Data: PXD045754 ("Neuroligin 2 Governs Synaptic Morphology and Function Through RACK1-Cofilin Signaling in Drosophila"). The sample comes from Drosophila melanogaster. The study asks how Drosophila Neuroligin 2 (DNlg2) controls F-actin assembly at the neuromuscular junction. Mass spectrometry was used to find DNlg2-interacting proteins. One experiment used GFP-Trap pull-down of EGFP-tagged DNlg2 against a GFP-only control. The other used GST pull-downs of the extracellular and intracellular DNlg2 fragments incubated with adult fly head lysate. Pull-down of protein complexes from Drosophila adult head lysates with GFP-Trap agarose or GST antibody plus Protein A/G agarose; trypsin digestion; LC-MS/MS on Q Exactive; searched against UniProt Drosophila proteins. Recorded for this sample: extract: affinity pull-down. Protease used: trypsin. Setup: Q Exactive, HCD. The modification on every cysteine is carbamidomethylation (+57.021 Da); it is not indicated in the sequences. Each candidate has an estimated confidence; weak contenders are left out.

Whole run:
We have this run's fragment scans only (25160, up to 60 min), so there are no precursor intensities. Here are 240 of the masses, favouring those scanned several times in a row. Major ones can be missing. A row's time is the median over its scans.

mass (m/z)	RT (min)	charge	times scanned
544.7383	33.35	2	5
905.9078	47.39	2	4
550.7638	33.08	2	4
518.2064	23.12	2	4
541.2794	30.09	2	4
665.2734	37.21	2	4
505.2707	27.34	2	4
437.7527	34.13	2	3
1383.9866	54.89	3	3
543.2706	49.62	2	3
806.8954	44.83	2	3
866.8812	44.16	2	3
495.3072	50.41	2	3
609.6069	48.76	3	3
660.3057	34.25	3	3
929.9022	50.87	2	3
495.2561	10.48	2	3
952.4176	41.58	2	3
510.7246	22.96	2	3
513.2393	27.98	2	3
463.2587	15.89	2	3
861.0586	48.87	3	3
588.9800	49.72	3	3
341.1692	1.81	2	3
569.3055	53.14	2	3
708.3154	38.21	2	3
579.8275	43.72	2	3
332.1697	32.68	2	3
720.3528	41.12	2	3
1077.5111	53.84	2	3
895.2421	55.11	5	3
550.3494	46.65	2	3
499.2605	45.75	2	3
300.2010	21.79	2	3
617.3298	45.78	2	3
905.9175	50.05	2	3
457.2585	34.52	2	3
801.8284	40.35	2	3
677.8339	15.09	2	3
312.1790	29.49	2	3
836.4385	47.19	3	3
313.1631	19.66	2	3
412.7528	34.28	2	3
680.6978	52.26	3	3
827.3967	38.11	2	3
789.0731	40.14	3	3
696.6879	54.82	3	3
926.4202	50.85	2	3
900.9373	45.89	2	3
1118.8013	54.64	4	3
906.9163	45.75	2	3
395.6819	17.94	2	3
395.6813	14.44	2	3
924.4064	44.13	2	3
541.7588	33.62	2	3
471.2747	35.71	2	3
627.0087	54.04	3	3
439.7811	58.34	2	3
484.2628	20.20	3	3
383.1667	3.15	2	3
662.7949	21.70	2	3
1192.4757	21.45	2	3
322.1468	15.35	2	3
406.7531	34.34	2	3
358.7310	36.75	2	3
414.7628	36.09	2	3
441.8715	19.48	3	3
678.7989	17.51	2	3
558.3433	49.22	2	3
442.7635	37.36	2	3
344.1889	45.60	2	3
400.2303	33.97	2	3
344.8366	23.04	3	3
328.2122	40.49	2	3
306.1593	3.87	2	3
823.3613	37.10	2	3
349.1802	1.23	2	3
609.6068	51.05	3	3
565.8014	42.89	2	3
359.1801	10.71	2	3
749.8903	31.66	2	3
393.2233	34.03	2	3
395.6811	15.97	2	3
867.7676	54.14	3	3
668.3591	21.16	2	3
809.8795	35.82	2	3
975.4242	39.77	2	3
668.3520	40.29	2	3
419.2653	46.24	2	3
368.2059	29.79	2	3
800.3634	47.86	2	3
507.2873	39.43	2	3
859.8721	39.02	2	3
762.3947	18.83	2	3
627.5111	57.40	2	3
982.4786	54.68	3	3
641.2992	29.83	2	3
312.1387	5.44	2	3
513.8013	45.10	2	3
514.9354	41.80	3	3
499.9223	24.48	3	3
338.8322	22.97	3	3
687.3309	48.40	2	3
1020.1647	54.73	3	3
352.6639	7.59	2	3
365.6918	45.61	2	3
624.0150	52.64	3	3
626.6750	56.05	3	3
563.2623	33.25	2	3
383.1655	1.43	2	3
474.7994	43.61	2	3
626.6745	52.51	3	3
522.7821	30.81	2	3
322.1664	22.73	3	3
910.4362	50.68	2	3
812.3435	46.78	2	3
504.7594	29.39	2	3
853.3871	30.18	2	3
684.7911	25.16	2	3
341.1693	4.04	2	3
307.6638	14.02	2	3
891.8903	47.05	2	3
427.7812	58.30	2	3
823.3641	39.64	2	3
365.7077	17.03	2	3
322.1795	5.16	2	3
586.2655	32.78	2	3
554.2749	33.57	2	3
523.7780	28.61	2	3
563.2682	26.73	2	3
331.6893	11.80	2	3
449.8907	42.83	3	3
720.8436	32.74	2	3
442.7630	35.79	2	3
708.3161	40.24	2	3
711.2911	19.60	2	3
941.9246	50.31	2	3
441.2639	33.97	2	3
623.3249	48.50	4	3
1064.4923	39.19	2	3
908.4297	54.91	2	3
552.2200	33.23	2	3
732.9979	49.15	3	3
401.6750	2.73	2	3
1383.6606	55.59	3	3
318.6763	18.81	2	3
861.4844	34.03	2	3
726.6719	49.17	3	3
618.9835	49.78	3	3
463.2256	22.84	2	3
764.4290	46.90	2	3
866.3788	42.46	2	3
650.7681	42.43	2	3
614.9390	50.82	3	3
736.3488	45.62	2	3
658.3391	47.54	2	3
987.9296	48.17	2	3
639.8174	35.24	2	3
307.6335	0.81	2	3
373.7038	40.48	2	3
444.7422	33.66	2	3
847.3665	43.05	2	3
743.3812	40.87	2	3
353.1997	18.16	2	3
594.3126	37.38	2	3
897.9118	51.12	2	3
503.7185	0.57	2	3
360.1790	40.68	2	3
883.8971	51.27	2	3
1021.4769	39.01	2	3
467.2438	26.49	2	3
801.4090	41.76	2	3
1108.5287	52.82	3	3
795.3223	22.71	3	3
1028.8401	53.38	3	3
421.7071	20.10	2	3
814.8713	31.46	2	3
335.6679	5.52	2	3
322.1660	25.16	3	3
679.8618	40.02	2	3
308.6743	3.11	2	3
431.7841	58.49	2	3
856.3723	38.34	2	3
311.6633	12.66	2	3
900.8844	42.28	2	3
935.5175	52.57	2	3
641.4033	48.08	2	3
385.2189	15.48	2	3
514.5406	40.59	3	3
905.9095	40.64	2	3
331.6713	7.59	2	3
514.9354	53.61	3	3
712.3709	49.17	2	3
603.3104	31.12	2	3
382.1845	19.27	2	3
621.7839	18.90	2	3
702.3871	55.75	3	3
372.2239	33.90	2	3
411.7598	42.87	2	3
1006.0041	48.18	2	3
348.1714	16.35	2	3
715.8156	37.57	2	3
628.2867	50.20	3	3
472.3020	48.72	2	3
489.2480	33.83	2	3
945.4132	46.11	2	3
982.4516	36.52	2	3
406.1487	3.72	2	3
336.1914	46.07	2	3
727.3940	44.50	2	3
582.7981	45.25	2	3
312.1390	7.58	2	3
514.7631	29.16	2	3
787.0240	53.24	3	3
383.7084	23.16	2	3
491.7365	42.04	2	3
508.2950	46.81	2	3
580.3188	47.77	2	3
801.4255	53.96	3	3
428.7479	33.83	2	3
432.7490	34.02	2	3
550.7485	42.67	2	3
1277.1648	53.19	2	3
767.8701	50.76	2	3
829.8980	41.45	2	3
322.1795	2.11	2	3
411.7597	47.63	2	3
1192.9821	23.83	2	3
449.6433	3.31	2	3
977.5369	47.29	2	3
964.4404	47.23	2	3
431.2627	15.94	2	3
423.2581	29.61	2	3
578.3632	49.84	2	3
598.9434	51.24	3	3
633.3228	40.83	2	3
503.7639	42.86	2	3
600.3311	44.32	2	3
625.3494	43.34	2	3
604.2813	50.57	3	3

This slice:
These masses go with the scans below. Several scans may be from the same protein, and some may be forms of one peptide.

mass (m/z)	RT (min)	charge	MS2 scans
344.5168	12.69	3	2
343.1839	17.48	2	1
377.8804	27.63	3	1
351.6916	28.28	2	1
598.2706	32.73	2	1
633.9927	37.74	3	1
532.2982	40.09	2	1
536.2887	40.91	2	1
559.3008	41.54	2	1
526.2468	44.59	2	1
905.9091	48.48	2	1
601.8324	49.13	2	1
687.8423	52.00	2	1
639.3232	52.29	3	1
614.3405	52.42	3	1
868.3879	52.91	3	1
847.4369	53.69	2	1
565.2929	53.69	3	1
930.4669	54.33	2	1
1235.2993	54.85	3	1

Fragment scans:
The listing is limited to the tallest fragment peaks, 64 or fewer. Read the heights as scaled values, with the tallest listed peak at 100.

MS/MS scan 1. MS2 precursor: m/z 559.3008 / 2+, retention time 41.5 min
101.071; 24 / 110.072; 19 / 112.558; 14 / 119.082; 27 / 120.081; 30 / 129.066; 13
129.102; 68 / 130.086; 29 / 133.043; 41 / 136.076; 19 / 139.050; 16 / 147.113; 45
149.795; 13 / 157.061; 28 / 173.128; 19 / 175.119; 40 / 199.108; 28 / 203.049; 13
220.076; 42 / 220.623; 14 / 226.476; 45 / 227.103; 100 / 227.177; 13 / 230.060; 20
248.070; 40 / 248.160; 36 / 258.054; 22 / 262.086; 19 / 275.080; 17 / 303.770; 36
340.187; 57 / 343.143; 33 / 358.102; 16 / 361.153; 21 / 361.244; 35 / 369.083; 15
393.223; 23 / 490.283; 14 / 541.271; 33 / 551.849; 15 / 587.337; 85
Peptide call: CSLAVPEITK, 99%
From: Ferritin heavy chain (Fer1HCH, Q7KRU8)
Marked peaks: 587.34 is y5, 129.10 is y1-H2O, 340.19 is int. PEI, 147.11 is y1, 220.08 is a2, 133.04 is a1, 248.07 is b2, 248.16 is y2, 361.24 is y3, 343.14 is b3-H2O, 130.09 is y1-NH3, 361.15 is b3, 230.06 is b2-H2O, 490.28 is y4

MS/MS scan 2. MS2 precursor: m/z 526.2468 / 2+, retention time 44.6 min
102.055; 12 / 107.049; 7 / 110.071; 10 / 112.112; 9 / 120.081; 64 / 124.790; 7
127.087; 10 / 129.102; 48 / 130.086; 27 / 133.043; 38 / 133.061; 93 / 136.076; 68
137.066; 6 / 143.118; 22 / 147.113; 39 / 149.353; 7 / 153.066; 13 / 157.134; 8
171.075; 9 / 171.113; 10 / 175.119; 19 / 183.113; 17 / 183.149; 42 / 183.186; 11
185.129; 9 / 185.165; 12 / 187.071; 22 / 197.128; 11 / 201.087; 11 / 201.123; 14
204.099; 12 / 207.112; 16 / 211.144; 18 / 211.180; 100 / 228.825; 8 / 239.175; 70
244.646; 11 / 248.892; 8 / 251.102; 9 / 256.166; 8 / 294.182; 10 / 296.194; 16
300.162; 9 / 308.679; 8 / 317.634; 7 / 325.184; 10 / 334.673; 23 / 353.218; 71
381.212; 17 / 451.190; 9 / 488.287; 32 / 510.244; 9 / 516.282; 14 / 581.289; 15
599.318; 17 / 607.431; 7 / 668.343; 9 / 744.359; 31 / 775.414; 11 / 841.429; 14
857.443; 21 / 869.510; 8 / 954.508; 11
Peptide call: no peptide assigned

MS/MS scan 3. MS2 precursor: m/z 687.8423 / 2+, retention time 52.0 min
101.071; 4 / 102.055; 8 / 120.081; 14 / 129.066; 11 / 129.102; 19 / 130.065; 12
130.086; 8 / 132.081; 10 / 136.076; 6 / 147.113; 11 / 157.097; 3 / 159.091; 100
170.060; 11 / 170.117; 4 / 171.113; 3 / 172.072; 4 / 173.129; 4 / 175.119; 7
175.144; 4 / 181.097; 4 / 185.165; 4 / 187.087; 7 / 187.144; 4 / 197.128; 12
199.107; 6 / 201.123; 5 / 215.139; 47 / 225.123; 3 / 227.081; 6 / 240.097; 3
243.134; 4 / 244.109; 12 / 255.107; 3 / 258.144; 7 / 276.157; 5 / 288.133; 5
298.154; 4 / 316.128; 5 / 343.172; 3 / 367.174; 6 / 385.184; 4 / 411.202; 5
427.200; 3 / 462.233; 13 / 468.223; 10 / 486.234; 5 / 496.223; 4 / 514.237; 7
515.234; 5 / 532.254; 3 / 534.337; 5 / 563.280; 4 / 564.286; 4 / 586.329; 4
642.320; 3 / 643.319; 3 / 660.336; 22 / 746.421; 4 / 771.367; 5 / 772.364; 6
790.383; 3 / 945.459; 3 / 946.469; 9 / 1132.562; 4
Peptide call: EIWGVEPTWEK as its M+1 isotope, 90%
From: Glycogen phosphorylase (Glyp, Q9XTL9)
Marked peaks: 159.09 is imm. W, 215.14 is a2, 660.34 is y5, 129.10 is y1-H2O, 462.23 is y3, 244.11 is int. WG, 147.11 is y1, 468.22 is b4-H2O, 946.47 is y8 iso1, 102.06 is a1, 130.09 is y1-NH3, 258.14 is y2-H2O, 772.36 is y6-H2O iso1, 367.17 is int. PTW-H2O, 199.11 is int. PT, 276.16 is y2, 316.13 is int. WE, 288.13 is int. TW, 486.23 is b4, 771.37 is y6-H2O, 411.20 is b3-H2O, 181.10 is int. PT-H2O, 385.18 is int. PTW, 564.29 is y4 iso1, 243.13 is b2, 563.28 is y4, 643.32 is y5-H2O iso1, 171.11 is int. PT-CO, 157.10 is int. GV, 642.32 is y5-H2O, 945.46 is y8, 225.12 is b2-H2O

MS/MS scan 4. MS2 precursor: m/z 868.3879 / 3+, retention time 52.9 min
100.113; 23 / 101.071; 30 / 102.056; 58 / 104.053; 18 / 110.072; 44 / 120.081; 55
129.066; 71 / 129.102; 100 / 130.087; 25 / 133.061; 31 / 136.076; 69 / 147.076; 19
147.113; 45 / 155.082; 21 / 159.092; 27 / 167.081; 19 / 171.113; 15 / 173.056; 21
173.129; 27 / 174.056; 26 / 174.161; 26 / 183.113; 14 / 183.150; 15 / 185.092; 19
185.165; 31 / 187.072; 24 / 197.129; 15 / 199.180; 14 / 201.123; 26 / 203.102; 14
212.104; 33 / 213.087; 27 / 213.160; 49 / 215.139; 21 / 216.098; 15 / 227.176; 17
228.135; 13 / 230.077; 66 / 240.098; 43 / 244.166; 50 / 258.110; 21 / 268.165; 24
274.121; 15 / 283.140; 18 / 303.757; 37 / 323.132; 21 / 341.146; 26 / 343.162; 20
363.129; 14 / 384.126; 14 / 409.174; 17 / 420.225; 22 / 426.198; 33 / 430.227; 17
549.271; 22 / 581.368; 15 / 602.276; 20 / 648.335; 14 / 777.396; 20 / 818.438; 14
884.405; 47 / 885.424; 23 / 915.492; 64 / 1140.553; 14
Peptide call: DNLTLWTSDMQAEVDPNAGDGEPK, 90%
From: Isoform B of 14-3-3 protein epsilon (14-3-3epsilon, P92177-2)
Marked peaks: 129.10 is y1-H2O, 230.08 is b2, 102.06 is imm. E, 244.17 is y2, 884.41 is y9, 147.11 is y1, 426.20 is b4-H2O, 101.07 is imm. Q, 159.09 is imm. W, 130.09 is y1-NH3, 343.16 is b3, 602.28 is y6, 283.14 is int. PNA, 104.05 is imm. M, 430.23 is y4

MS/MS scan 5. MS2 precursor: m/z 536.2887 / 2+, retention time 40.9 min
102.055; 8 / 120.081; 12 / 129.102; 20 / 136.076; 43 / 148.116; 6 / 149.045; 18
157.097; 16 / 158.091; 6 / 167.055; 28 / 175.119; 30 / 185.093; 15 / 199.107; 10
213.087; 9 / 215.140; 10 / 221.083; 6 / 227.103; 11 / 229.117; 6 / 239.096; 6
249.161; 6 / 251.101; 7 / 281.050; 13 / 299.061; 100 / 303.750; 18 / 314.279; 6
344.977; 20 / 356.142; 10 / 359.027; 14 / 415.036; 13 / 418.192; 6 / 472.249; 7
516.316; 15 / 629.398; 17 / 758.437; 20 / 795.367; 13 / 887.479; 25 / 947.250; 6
Peptide call: SPEEIEVLR, 99%
From: Xaa-Pro dipeptidase (Dip-C, Q9VG79)
Marked peaks: 175.12 is y1, 887.48 is y7, 758.44 is y6, 629.40 is y5, 157.10 is a2, 516.32 is y4, 185.09 is b2, 356.14 is int. PEE, 102.06 is imm. E, 158.09 is y1-NH3

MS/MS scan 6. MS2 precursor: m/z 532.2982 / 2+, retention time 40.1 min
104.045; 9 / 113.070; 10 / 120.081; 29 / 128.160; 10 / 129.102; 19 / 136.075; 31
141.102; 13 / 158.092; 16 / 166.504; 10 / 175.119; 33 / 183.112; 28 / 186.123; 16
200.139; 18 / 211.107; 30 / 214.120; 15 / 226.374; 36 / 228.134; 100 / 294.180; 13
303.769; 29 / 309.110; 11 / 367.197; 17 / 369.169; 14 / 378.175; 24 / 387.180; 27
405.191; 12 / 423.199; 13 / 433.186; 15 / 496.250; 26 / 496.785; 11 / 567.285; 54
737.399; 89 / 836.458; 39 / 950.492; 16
Peptide call: INVGIATYGR, 99%
From: Chitinase-like protein Idgf4 (Idgf4, Q9W303)
Marked peaks: 228.13 is b2, 737.40 is y7, 567.29 is y5, 836.46 is y8, 175.12 is y1, 136.08 is imm. Y, 211.11 is b2-NH3, 496.25 is y4, 378.18 is y3-NH3, 200.14 is a2, 367.20 is b4-NH3, 186.12 is int. NV-CO, 158.09 is y1-NH3, 950.49 is y9, 214.12 is int. NV

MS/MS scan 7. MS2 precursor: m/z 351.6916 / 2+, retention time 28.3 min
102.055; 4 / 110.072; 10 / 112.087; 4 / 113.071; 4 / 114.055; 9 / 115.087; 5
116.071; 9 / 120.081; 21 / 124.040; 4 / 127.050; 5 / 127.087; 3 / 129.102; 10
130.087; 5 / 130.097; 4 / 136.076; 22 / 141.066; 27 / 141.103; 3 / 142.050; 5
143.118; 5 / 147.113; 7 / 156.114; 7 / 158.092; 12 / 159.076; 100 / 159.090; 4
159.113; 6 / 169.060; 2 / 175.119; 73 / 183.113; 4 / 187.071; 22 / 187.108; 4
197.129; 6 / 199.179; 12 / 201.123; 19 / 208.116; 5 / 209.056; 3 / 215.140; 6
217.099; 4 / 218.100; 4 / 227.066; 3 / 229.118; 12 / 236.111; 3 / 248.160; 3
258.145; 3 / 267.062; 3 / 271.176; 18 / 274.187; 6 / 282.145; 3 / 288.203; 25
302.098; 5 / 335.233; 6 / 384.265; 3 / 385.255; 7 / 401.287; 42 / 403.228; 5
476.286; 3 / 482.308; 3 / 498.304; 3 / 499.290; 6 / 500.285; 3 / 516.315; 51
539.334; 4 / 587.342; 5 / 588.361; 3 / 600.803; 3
Peptide call: no peptide assigned

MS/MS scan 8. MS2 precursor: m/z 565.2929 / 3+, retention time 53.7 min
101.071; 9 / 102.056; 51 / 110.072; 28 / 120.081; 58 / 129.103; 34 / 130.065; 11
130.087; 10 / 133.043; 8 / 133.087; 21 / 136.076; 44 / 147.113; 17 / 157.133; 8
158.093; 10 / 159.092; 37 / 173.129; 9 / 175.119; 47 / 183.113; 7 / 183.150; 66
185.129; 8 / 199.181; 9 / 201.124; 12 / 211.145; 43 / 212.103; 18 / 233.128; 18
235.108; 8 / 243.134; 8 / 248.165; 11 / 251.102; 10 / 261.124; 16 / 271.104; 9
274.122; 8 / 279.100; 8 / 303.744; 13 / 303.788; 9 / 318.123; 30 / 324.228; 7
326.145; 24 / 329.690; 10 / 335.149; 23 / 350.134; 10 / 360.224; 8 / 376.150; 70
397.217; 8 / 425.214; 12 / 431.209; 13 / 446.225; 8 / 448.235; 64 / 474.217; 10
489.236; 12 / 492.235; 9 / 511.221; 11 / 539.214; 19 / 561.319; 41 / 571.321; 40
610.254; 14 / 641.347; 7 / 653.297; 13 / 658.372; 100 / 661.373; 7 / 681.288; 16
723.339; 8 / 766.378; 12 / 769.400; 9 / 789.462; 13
Peptide call: LPYDYAALEPIICR, 99%
From: Superoxide dismutase [Mn], mitochondrial (Sod2, Q00637)
Marked peaks: 658.37 is y5, 376.15 is int. PYD, 183.15 is a2, 448.24 is y3, 102.06 is imm. E, 175.12 is y1, 136.08 is imm. Y, 211.15 is b2, 561.32 is y4, 318.12 is y2-NH3, 335.15 is y2, 539.21 is int. PYDY, 233.13 is int. PY-CO, 681.29 is int. PYDYAA, 261.12 is int. PY, 610.25 is int. PYDYA, 431.21 is y3-NH3, 489.24 is b4, 158.09 is y1-NH3, 251.10 is int. YD-CO, 350.13 is int. DYA, 329.69 is y5 2+, 769.40 is y6-H2O, 133.04 is imm. C(cam), 235.11 is int. YA, 185.13 is int. AL, 274.12 is int. IC, 157.13 is int. AL-CO, 723.34 is b6, 243.13 is int. LE, 279.10 is int. YD, 641.35 is y5-NH3, 324.23 is int. PII

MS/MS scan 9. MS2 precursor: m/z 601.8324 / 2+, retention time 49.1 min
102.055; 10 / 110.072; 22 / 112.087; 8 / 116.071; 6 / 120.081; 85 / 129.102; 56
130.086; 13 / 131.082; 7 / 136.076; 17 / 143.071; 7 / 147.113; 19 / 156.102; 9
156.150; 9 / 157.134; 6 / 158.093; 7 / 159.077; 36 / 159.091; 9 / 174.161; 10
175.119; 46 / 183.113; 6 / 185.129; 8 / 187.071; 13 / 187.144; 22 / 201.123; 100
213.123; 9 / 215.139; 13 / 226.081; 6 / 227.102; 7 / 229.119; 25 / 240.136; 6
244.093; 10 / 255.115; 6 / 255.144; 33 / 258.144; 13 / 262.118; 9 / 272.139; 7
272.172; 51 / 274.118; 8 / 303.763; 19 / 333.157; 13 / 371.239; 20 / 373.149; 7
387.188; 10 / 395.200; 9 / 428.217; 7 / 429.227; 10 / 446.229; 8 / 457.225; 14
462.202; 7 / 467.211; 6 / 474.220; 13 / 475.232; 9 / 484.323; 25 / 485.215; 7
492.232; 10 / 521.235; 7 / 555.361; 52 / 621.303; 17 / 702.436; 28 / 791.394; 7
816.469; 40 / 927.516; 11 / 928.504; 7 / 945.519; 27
Peptide call: TGVENFAIVPR, 99%
From: Xaa-Pro dipeptidase (Dip-C, Q9VG79)
Marked peaks: 201.12 is int. VE-CO, 120.08 is imm. F, 555.36 is y5, 272.17 is y2, 175.12 is y1, 816.47 is y7, 159.08 is b2, 255.14 is y2-NH3, 702.44 is y6, 945.52 is y8, 484.32 is y4, 229.12 is int. VE, 371.24 is y3, 258.14 is b3, 333.16 is int. NFA, 102.06 is imm. E, 387.19 is b4, 244.09 is int. EN, 262.12 is int. NF, 112.09 is imm. R-NH3, 185.13 is int. AI, 131.08 is a2, 462.20 is int. ENFA, 158.09 is y1-NH3, 240.14 is b3-H2O, 226.08 is int. EN-H2O, 157.13 is int. AI-CO

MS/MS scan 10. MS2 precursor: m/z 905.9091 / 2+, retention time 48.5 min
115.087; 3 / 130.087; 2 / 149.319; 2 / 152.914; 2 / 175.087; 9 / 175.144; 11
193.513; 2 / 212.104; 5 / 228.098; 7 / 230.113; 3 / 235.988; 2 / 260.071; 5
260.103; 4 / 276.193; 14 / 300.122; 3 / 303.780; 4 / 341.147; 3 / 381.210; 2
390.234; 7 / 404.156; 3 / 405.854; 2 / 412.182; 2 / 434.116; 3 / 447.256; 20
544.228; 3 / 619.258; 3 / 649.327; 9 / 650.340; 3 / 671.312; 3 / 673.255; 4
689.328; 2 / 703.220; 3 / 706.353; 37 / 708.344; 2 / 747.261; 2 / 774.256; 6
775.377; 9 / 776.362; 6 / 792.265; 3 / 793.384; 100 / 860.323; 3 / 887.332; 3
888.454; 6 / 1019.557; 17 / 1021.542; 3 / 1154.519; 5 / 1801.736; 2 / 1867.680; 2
Peptide call: unidentified

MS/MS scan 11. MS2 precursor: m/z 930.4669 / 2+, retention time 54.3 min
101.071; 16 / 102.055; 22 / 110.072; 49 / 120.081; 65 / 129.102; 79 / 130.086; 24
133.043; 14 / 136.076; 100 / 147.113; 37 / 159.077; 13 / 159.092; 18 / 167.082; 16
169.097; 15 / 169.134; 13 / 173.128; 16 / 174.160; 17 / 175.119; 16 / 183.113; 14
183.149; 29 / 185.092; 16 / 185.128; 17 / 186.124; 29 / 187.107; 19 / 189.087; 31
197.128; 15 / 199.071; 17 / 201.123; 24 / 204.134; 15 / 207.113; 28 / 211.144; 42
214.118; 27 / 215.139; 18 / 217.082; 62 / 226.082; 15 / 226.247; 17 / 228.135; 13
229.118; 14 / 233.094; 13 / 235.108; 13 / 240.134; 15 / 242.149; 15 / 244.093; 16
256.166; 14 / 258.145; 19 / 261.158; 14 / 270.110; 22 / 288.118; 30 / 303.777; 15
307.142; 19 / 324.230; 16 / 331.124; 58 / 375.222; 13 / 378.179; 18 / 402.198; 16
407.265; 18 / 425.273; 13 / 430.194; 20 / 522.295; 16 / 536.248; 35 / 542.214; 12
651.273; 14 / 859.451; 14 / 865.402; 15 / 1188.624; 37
Peptide call: SENVELPLLTLDSAACK, 90%
From: RE56164p (Npc2g, Q8IGP0)
Marked peaks: 129.10 is y1-H2O, 217.08 is b2, 331.12 is b3, 1188.62 is y11, 147.11 is y1, 536.25 is y5, 189.09 is a2, 130.09 is y1-NH3, 102.06 is imm. E, 430.19 is b4, 307.14 is y2, 378.18 is y3, 199.07 is b2-H2O, 402.20 is a4, 865.40 is y8, 133.04 is imm. C(cam), 651.27 is y6, 425.27 is int. PLLT, 542.21 is b5-NH3

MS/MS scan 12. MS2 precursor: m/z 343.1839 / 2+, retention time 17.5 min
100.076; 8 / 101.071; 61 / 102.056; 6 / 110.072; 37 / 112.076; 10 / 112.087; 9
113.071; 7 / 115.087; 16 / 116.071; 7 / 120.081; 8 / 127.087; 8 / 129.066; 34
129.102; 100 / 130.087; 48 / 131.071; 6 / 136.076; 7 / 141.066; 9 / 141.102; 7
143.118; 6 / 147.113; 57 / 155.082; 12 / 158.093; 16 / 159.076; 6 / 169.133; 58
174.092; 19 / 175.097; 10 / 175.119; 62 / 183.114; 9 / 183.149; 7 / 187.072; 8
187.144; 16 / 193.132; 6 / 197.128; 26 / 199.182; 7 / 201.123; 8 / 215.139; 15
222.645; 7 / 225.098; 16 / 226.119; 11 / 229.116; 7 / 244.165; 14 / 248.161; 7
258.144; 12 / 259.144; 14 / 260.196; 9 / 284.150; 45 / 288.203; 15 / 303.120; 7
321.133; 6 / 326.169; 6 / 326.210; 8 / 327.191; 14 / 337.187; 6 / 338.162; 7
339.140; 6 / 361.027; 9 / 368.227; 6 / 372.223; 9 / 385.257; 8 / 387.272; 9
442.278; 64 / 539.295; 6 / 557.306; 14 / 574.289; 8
Peptide call: GADGPLR, 98%
From: Chitinase-like protein Idgf4 (Idgf4, Q9W303)
Marked peaks: 442.28 is y4, 175.12 is y1, 101.07 is a2, 129.07 is b2, 158.09 is y1-NH3, 288.20 is y2, 557.31 is y5, 112.09 is imm. R-NH3, 385.26 is y3, 539.30 is y5-H2O, 368.23 is y3-NH3

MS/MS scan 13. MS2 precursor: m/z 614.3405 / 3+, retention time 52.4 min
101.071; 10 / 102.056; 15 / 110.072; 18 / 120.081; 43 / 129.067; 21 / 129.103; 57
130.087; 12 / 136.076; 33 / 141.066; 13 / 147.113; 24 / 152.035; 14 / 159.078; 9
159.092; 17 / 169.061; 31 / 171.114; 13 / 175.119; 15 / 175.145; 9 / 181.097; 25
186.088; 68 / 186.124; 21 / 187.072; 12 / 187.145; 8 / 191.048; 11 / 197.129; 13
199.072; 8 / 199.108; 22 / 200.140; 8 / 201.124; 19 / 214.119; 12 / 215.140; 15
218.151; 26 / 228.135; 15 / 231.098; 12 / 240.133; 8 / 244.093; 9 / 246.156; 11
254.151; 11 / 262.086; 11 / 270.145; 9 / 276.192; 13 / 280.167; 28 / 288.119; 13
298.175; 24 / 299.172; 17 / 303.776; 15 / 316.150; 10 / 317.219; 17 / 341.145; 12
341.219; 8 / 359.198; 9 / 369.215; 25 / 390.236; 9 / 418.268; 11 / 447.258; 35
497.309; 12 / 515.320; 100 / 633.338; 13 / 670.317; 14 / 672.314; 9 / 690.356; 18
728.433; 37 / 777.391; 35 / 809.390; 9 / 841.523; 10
Peptide call: GQLTEGVSDLINVPTVAK, 99%
From: Ferritin heavy chain (Fer1HCH, Q7KRU8)
Marked peaks: 515.32 is y5, 186.09 is b2, 129.10 is y1-H2O, 728.43 is y7, 169.06 is b2-NH3, 280.17 is int. VPT-H2O, 218.15 is y2, 369.22 is int. PTVA, 147.11 is y1, 298.18 is int. VPT, 201.12 is y2-NH3, 299.17 is b3, 317.22 is y3, 102.06 is imm. E, 288.12 is int. TEG, 130.09 is y1-NH3, 497.31 is y5-H2O, 418.27 is y4, 316.15 is int. SDL, 101.07 is imm. Q, 841.52 is y8, 200.14 is y2-H2O, 341.22 is int. LIN

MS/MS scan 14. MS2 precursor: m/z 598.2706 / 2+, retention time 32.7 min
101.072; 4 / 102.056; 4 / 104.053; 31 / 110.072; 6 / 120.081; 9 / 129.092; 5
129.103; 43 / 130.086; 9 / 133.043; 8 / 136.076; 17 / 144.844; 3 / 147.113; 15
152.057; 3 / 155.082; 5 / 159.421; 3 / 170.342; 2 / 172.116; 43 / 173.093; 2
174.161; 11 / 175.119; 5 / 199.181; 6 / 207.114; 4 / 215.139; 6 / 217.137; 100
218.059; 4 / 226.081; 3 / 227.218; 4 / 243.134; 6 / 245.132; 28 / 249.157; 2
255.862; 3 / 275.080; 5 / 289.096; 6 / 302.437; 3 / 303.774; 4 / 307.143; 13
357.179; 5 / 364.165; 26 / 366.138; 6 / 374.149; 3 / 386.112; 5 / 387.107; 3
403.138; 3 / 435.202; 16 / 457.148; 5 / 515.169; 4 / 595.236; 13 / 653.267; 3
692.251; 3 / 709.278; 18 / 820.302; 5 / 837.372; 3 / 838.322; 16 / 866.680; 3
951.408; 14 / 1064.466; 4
Peptide call: MLLENCAGCK, 90%
From: Putative thrombospondin (Tsp, Q968S4)
Marked peaks: 217.14 is a2, 129.10 is y1-H2O, 104.05 is imm. M, 245.13 is b2, 364.17 is y3, 709.28 is y6, 435.20 is y4, 838.32 is y7, 147.11 is y1, 951.41 is y8, 307.14 is y2, 595.24 is y5, 130.09 is y1-NH3, 133.04 is imm. C(cam), 215.14 is int. LE-CO, 289.10 is int. CAG, 243.13 is int. LE, 820.30 is y7-H2O, 275.08 is int. NC, 357.18 is int. LEN, 102.06 is imm. E, 218.06 is int. GC, 403.14 is int. NCAG, 692.25 is y6-NH3

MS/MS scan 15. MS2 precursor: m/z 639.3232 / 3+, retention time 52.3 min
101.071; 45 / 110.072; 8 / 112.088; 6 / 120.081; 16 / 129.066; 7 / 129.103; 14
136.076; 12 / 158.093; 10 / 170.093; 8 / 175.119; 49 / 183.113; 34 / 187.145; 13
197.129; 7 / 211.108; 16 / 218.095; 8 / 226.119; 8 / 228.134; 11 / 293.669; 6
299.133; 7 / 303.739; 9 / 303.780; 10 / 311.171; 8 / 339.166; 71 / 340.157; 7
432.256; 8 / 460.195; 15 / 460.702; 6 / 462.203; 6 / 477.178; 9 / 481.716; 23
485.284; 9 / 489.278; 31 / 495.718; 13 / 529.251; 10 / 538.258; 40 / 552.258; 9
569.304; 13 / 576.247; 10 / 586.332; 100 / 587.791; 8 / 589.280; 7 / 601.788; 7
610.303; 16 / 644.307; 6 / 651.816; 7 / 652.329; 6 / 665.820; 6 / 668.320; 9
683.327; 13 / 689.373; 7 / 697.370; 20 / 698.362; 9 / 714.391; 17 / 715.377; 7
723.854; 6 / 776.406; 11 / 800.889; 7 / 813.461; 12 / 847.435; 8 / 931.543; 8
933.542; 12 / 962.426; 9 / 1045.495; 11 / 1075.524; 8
Peptide call: unknown

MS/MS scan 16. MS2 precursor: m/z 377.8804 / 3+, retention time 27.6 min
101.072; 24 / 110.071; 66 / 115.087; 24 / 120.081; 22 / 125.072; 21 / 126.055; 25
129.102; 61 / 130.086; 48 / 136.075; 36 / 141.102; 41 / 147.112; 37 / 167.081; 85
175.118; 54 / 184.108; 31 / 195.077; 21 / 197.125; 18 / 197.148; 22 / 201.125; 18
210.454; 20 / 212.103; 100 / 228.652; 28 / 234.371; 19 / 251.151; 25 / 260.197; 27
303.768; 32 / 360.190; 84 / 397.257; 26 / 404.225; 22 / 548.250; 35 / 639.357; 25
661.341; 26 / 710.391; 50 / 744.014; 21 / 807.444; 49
Peptide call: LPNPANQHLK, 99%
From: Chitinase-like protein Idgf4 (Idgf4, Q9W303)
Marked peaks: 110.07 is imm. H, 129.10 is y1-H2O, 710.39 is y6, 807.44 is y7, 130.09 is y1-NH3, 147.11 is y1, 260.20 is y2, 661.34 is int. PANQHL, 397.26 is y3, 639.36 is y5, 101.07 is imm. Q, 404.23 is y7 2+

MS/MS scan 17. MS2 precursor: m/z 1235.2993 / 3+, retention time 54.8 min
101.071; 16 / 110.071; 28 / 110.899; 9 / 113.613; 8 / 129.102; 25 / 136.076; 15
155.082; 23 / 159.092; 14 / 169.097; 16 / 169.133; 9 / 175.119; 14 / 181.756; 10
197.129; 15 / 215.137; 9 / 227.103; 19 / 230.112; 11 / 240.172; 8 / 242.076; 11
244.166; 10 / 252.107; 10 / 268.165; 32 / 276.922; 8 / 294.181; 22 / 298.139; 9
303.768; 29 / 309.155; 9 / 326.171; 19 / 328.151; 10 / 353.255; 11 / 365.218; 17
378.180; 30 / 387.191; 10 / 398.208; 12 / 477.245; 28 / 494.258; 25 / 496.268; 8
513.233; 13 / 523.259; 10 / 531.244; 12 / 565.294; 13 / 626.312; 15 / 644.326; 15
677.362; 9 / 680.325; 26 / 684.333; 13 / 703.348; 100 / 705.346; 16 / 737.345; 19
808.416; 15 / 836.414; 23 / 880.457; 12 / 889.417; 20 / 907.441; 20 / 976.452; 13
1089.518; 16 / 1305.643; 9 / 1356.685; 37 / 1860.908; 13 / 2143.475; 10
Peptide call: DSGLTGLPPVAEADGVAPAGTQTQIPGLLSWPEVCAK as its M+1 isotope, 90%
From: Chitinase-like protein Idgf4 (Idgf4, Q9W303)
Marked peaks: 703.35 is y6, 1356.69 is y12, 268.17 is int. GLP, 378.18 is y3, 477.25 is y4, 129.10 is y1-H2O, 494.26 is int. PPVAE, 294.18 is int. PPV, 889.42 is y7, 326.17 is int. PEV, 365.22 is int. GLPP, 1089.52 is y9, 101.07 is imm. Q, 626.31 is b7-H2O, 644.33 is b7, 159.09 is imm. W, 513.23 is b6-H2O, 565.29 is int. PPVAEA, 976.45 is y8, 531.24 is b6, 242.08 is b3-H2O, 230.11 is int. AGT, 1305.64 is b14-H2O

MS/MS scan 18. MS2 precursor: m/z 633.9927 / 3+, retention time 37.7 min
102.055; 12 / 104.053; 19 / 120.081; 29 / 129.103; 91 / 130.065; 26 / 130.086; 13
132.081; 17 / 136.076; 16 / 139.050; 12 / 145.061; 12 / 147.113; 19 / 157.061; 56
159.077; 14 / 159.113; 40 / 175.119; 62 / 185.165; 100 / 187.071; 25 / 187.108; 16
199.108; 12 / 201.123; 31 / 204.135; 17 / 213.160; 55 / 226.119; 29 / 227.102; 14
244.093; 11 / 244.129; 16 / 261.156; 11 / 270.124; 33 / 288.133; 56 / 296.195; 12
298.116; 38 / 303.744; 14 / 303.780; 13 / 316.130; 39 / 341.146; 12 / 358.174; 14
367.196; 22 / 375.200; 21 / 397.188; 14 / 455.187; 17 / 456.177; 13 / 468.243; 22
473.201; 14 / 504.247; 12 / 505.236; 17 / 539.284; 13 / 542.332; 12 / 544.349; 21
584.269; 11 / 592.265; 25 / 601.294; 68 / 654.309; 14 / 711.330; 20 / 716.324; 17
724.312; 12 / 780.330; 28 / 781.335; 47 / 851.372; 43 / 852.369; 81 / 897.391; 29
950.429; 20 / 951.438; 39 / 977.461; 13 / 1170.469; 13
Peptide call: VLLSVGGDKDTVDPENNK, 90%
From: Chitinase-like protein Idgf4 (Idgf4, Q9W303)
Marked peaks: 185.17 is a2, 129.10 is y1-H2O, 601.29 is y5, 213.16 is b2, 375.20 is y3, 147.11 is y1, 716.32 is y6, 455.19 is int. PENN, 244.13 is y2-NH3, 358.17 is y3-NH3, 456.18 is int. DPEN, 130.09 is y1-NH3, 102.06 is imm. E, 504.25 is y4, 341.15 is int. PEN, 584.27 is y5-NH3, 261.16 is y2

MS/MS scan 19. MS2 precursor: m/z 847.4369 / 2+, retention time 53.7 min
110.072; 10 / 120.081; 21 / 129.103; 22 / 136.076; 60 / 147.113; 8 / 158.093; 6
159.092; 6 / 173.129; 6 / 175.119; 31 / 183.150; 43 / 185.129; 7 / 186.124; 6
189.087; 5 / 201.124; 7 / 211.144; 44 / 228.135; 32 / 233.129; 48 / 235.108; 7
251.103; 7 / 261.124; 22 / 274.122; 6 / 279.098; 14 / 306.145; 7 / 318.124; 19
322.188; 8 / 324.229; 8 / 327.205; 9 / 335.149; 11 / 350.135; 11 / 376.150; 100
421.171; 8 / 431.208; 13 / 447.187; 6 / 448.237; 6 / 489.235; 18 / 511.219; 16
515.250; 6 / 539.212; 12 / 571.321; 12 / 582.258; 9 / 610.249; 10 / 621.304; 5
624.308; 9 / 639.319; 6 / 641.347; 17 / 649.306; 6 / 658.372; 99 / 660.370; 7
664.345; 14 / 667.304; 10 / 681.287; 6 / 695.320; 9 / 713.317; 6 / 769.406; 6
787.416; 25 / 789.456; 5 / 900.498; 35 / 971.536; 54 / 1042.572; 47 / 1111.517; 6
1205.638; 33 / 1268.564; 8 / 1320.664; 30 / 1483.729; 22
The same neutral mass as scan 8, in a different charge state and at about the same time. The peaks in common include that scan's b2, b4, y1, y2, y3 and y5.
Peptide call: LPYDYAALEPIICR, 99%
From: Superoxide dismutase [Mn], mitochondrial (Sod2, Q00637)
Marked peaks: 376.15 is int. PYD, 658.37 is y5, 136.08 is imm. Y, 971.54 is y8, 233.13 is int. PY-CO, 1042.57 is y9, 211.14 is b2, 183.15 is a2, 900.50 is y7, 1205.64 is y10, 175.12 is y1, 1320.66 is y11, 787.42 is y6, 1483.73 is y12, 261.12 is int. PY, 318.12 is y2-NH3, 489.24 is b4, 641.35 is y5-NH3, 279.10 is int. YD, 431.21 is y3-NH3, 539.21 is int. PYDY, 335.15 is y2, 350.14 is int. DYA, 610.25 is int. PYDYA, 421.17 is int. DYAA, 324.23 is int. PII, 306.15 is int. YAA, 185.13 is int. AL, 235.11 is int. YA, 251.10 is int. YD-CO, 681.29 is int. PYDYAA, 769.41 is y6-H2O, 274.12 is int. IC, 448.24 is y3, 158.09 is y1-NH3

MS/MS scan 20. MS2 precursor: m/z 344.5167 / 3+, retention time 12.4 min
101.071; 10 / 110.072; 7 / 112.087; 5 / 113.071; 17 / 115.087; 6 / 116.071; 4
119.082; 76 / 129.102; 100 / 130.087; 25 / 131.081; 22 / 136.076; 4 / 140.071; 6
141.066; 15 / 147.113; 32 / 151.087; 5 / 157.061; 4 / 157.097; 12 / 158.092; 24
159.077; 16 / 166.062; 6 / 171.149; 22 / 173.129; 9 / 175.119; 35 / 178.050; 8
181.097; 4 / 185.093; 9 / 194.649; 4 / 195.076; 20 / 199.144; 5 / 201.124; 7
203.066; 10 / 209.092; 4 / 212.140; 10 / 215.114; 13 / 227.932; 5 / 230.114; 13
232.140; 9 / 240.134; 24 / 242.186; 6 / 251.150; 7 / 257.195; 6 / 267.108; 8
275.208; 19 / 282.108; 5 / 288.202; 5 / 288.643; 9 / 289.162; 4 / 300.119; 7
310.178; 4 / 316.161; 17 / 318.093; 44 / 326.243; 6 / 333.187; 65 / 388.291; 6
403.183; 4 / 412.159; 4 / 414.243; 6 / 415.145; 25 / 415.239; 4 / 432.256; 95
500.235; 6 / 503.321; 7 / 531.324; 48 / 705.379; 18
Peptide call: TQPSDDLKK, 90%
From: Superoxide dismutase [Mn], mitochondrial (Sod2, Q00637)
Marked peaks: 129.10 is y1-H2O, 147.11 is y1, 130.09 is y1-NH3, 275.21 is y2, 705.38 is y6, 230.11 is b2, 101.07 is imm. Q, 503.32 is y4, 257.20 is y2-H2O, 388.29 is y3, 194.65 is y3 2+

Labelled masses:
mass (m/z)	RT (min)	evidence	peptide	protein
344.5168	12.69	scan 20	TQPSDDLKK	Sod2
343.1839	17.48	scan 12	GADGPLR	Idgf4
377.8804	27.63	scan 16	LPNPANQHLK	Idgf4
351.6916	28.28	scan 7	unlabelled	-
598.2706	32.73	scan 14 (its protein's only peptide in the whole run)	MLLENCAGCK	Tsp (rests on one peptide)
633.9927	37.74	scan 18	VLLSVGGDKDTVDPENNK	Idgf4
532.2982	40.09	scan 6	INVGIATYGR	Idgf4
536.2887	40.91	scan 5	SPEEIEVLR	Dip-C
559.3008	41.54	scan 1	CSLAVPEITK	Fer1HCH
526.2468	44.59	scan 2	unlabelled	-
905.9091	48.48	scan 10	unlabelled	-
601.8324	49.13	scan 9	TGVENFAIVPR	Dip-C
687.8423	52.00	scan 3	EIWGVEPTWEK as its M+1 isotope	Glyp
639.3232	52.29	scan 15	unlabelled	-
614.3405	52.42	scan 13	GQLTEGVSDLINVPTVAK	Fer1HCH
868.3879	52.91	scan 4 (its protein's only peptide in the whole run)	DNLTLWTSDMQAEVDPNAGDGEPK	14-3-3epsilon (rests on one peptide)
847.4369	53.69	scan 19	LPYDYAALEPIICR	Sod2
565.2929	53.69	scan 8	LPYDYAALEPIICR	Sod2
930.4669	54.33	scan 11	SENVELPLLTLDSAACK	Npc2g
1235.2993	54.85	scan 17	DSGLTGLPPVAEADGVAPAGTQTQIPGLLSWPEVCAK as its M+1 isotope	Idgf4

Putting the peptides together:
- Scans 1 and 13: 2 peptides of Ferritin heavy chain (Fer1HCH, Q7KRU8). These scans cover residues 23-32 and 102-119 of its 205 residues.
- Scans 5 and 9: 2 peptides of Xaa-Pro dipeptidase (Dip-C, Q9VG79). These scans cover residues 191-199 and 464-474 of its 491 residues.
- Scans 6, 12, 16, 17 and 18: 5 peptides of Chitinase-like protein Idgf4 (Idgf4, Q9W303). These scans cover residues 104-121, 293-302 and 309-362 of its 442 residues.
- Scans 8, 19 and 20: 2 peptides of Superoxide dismutase [Mn], mitochondrial (Sod2, Q00637). These scans cover residues 24-37 and 103-111 of its 217 residues.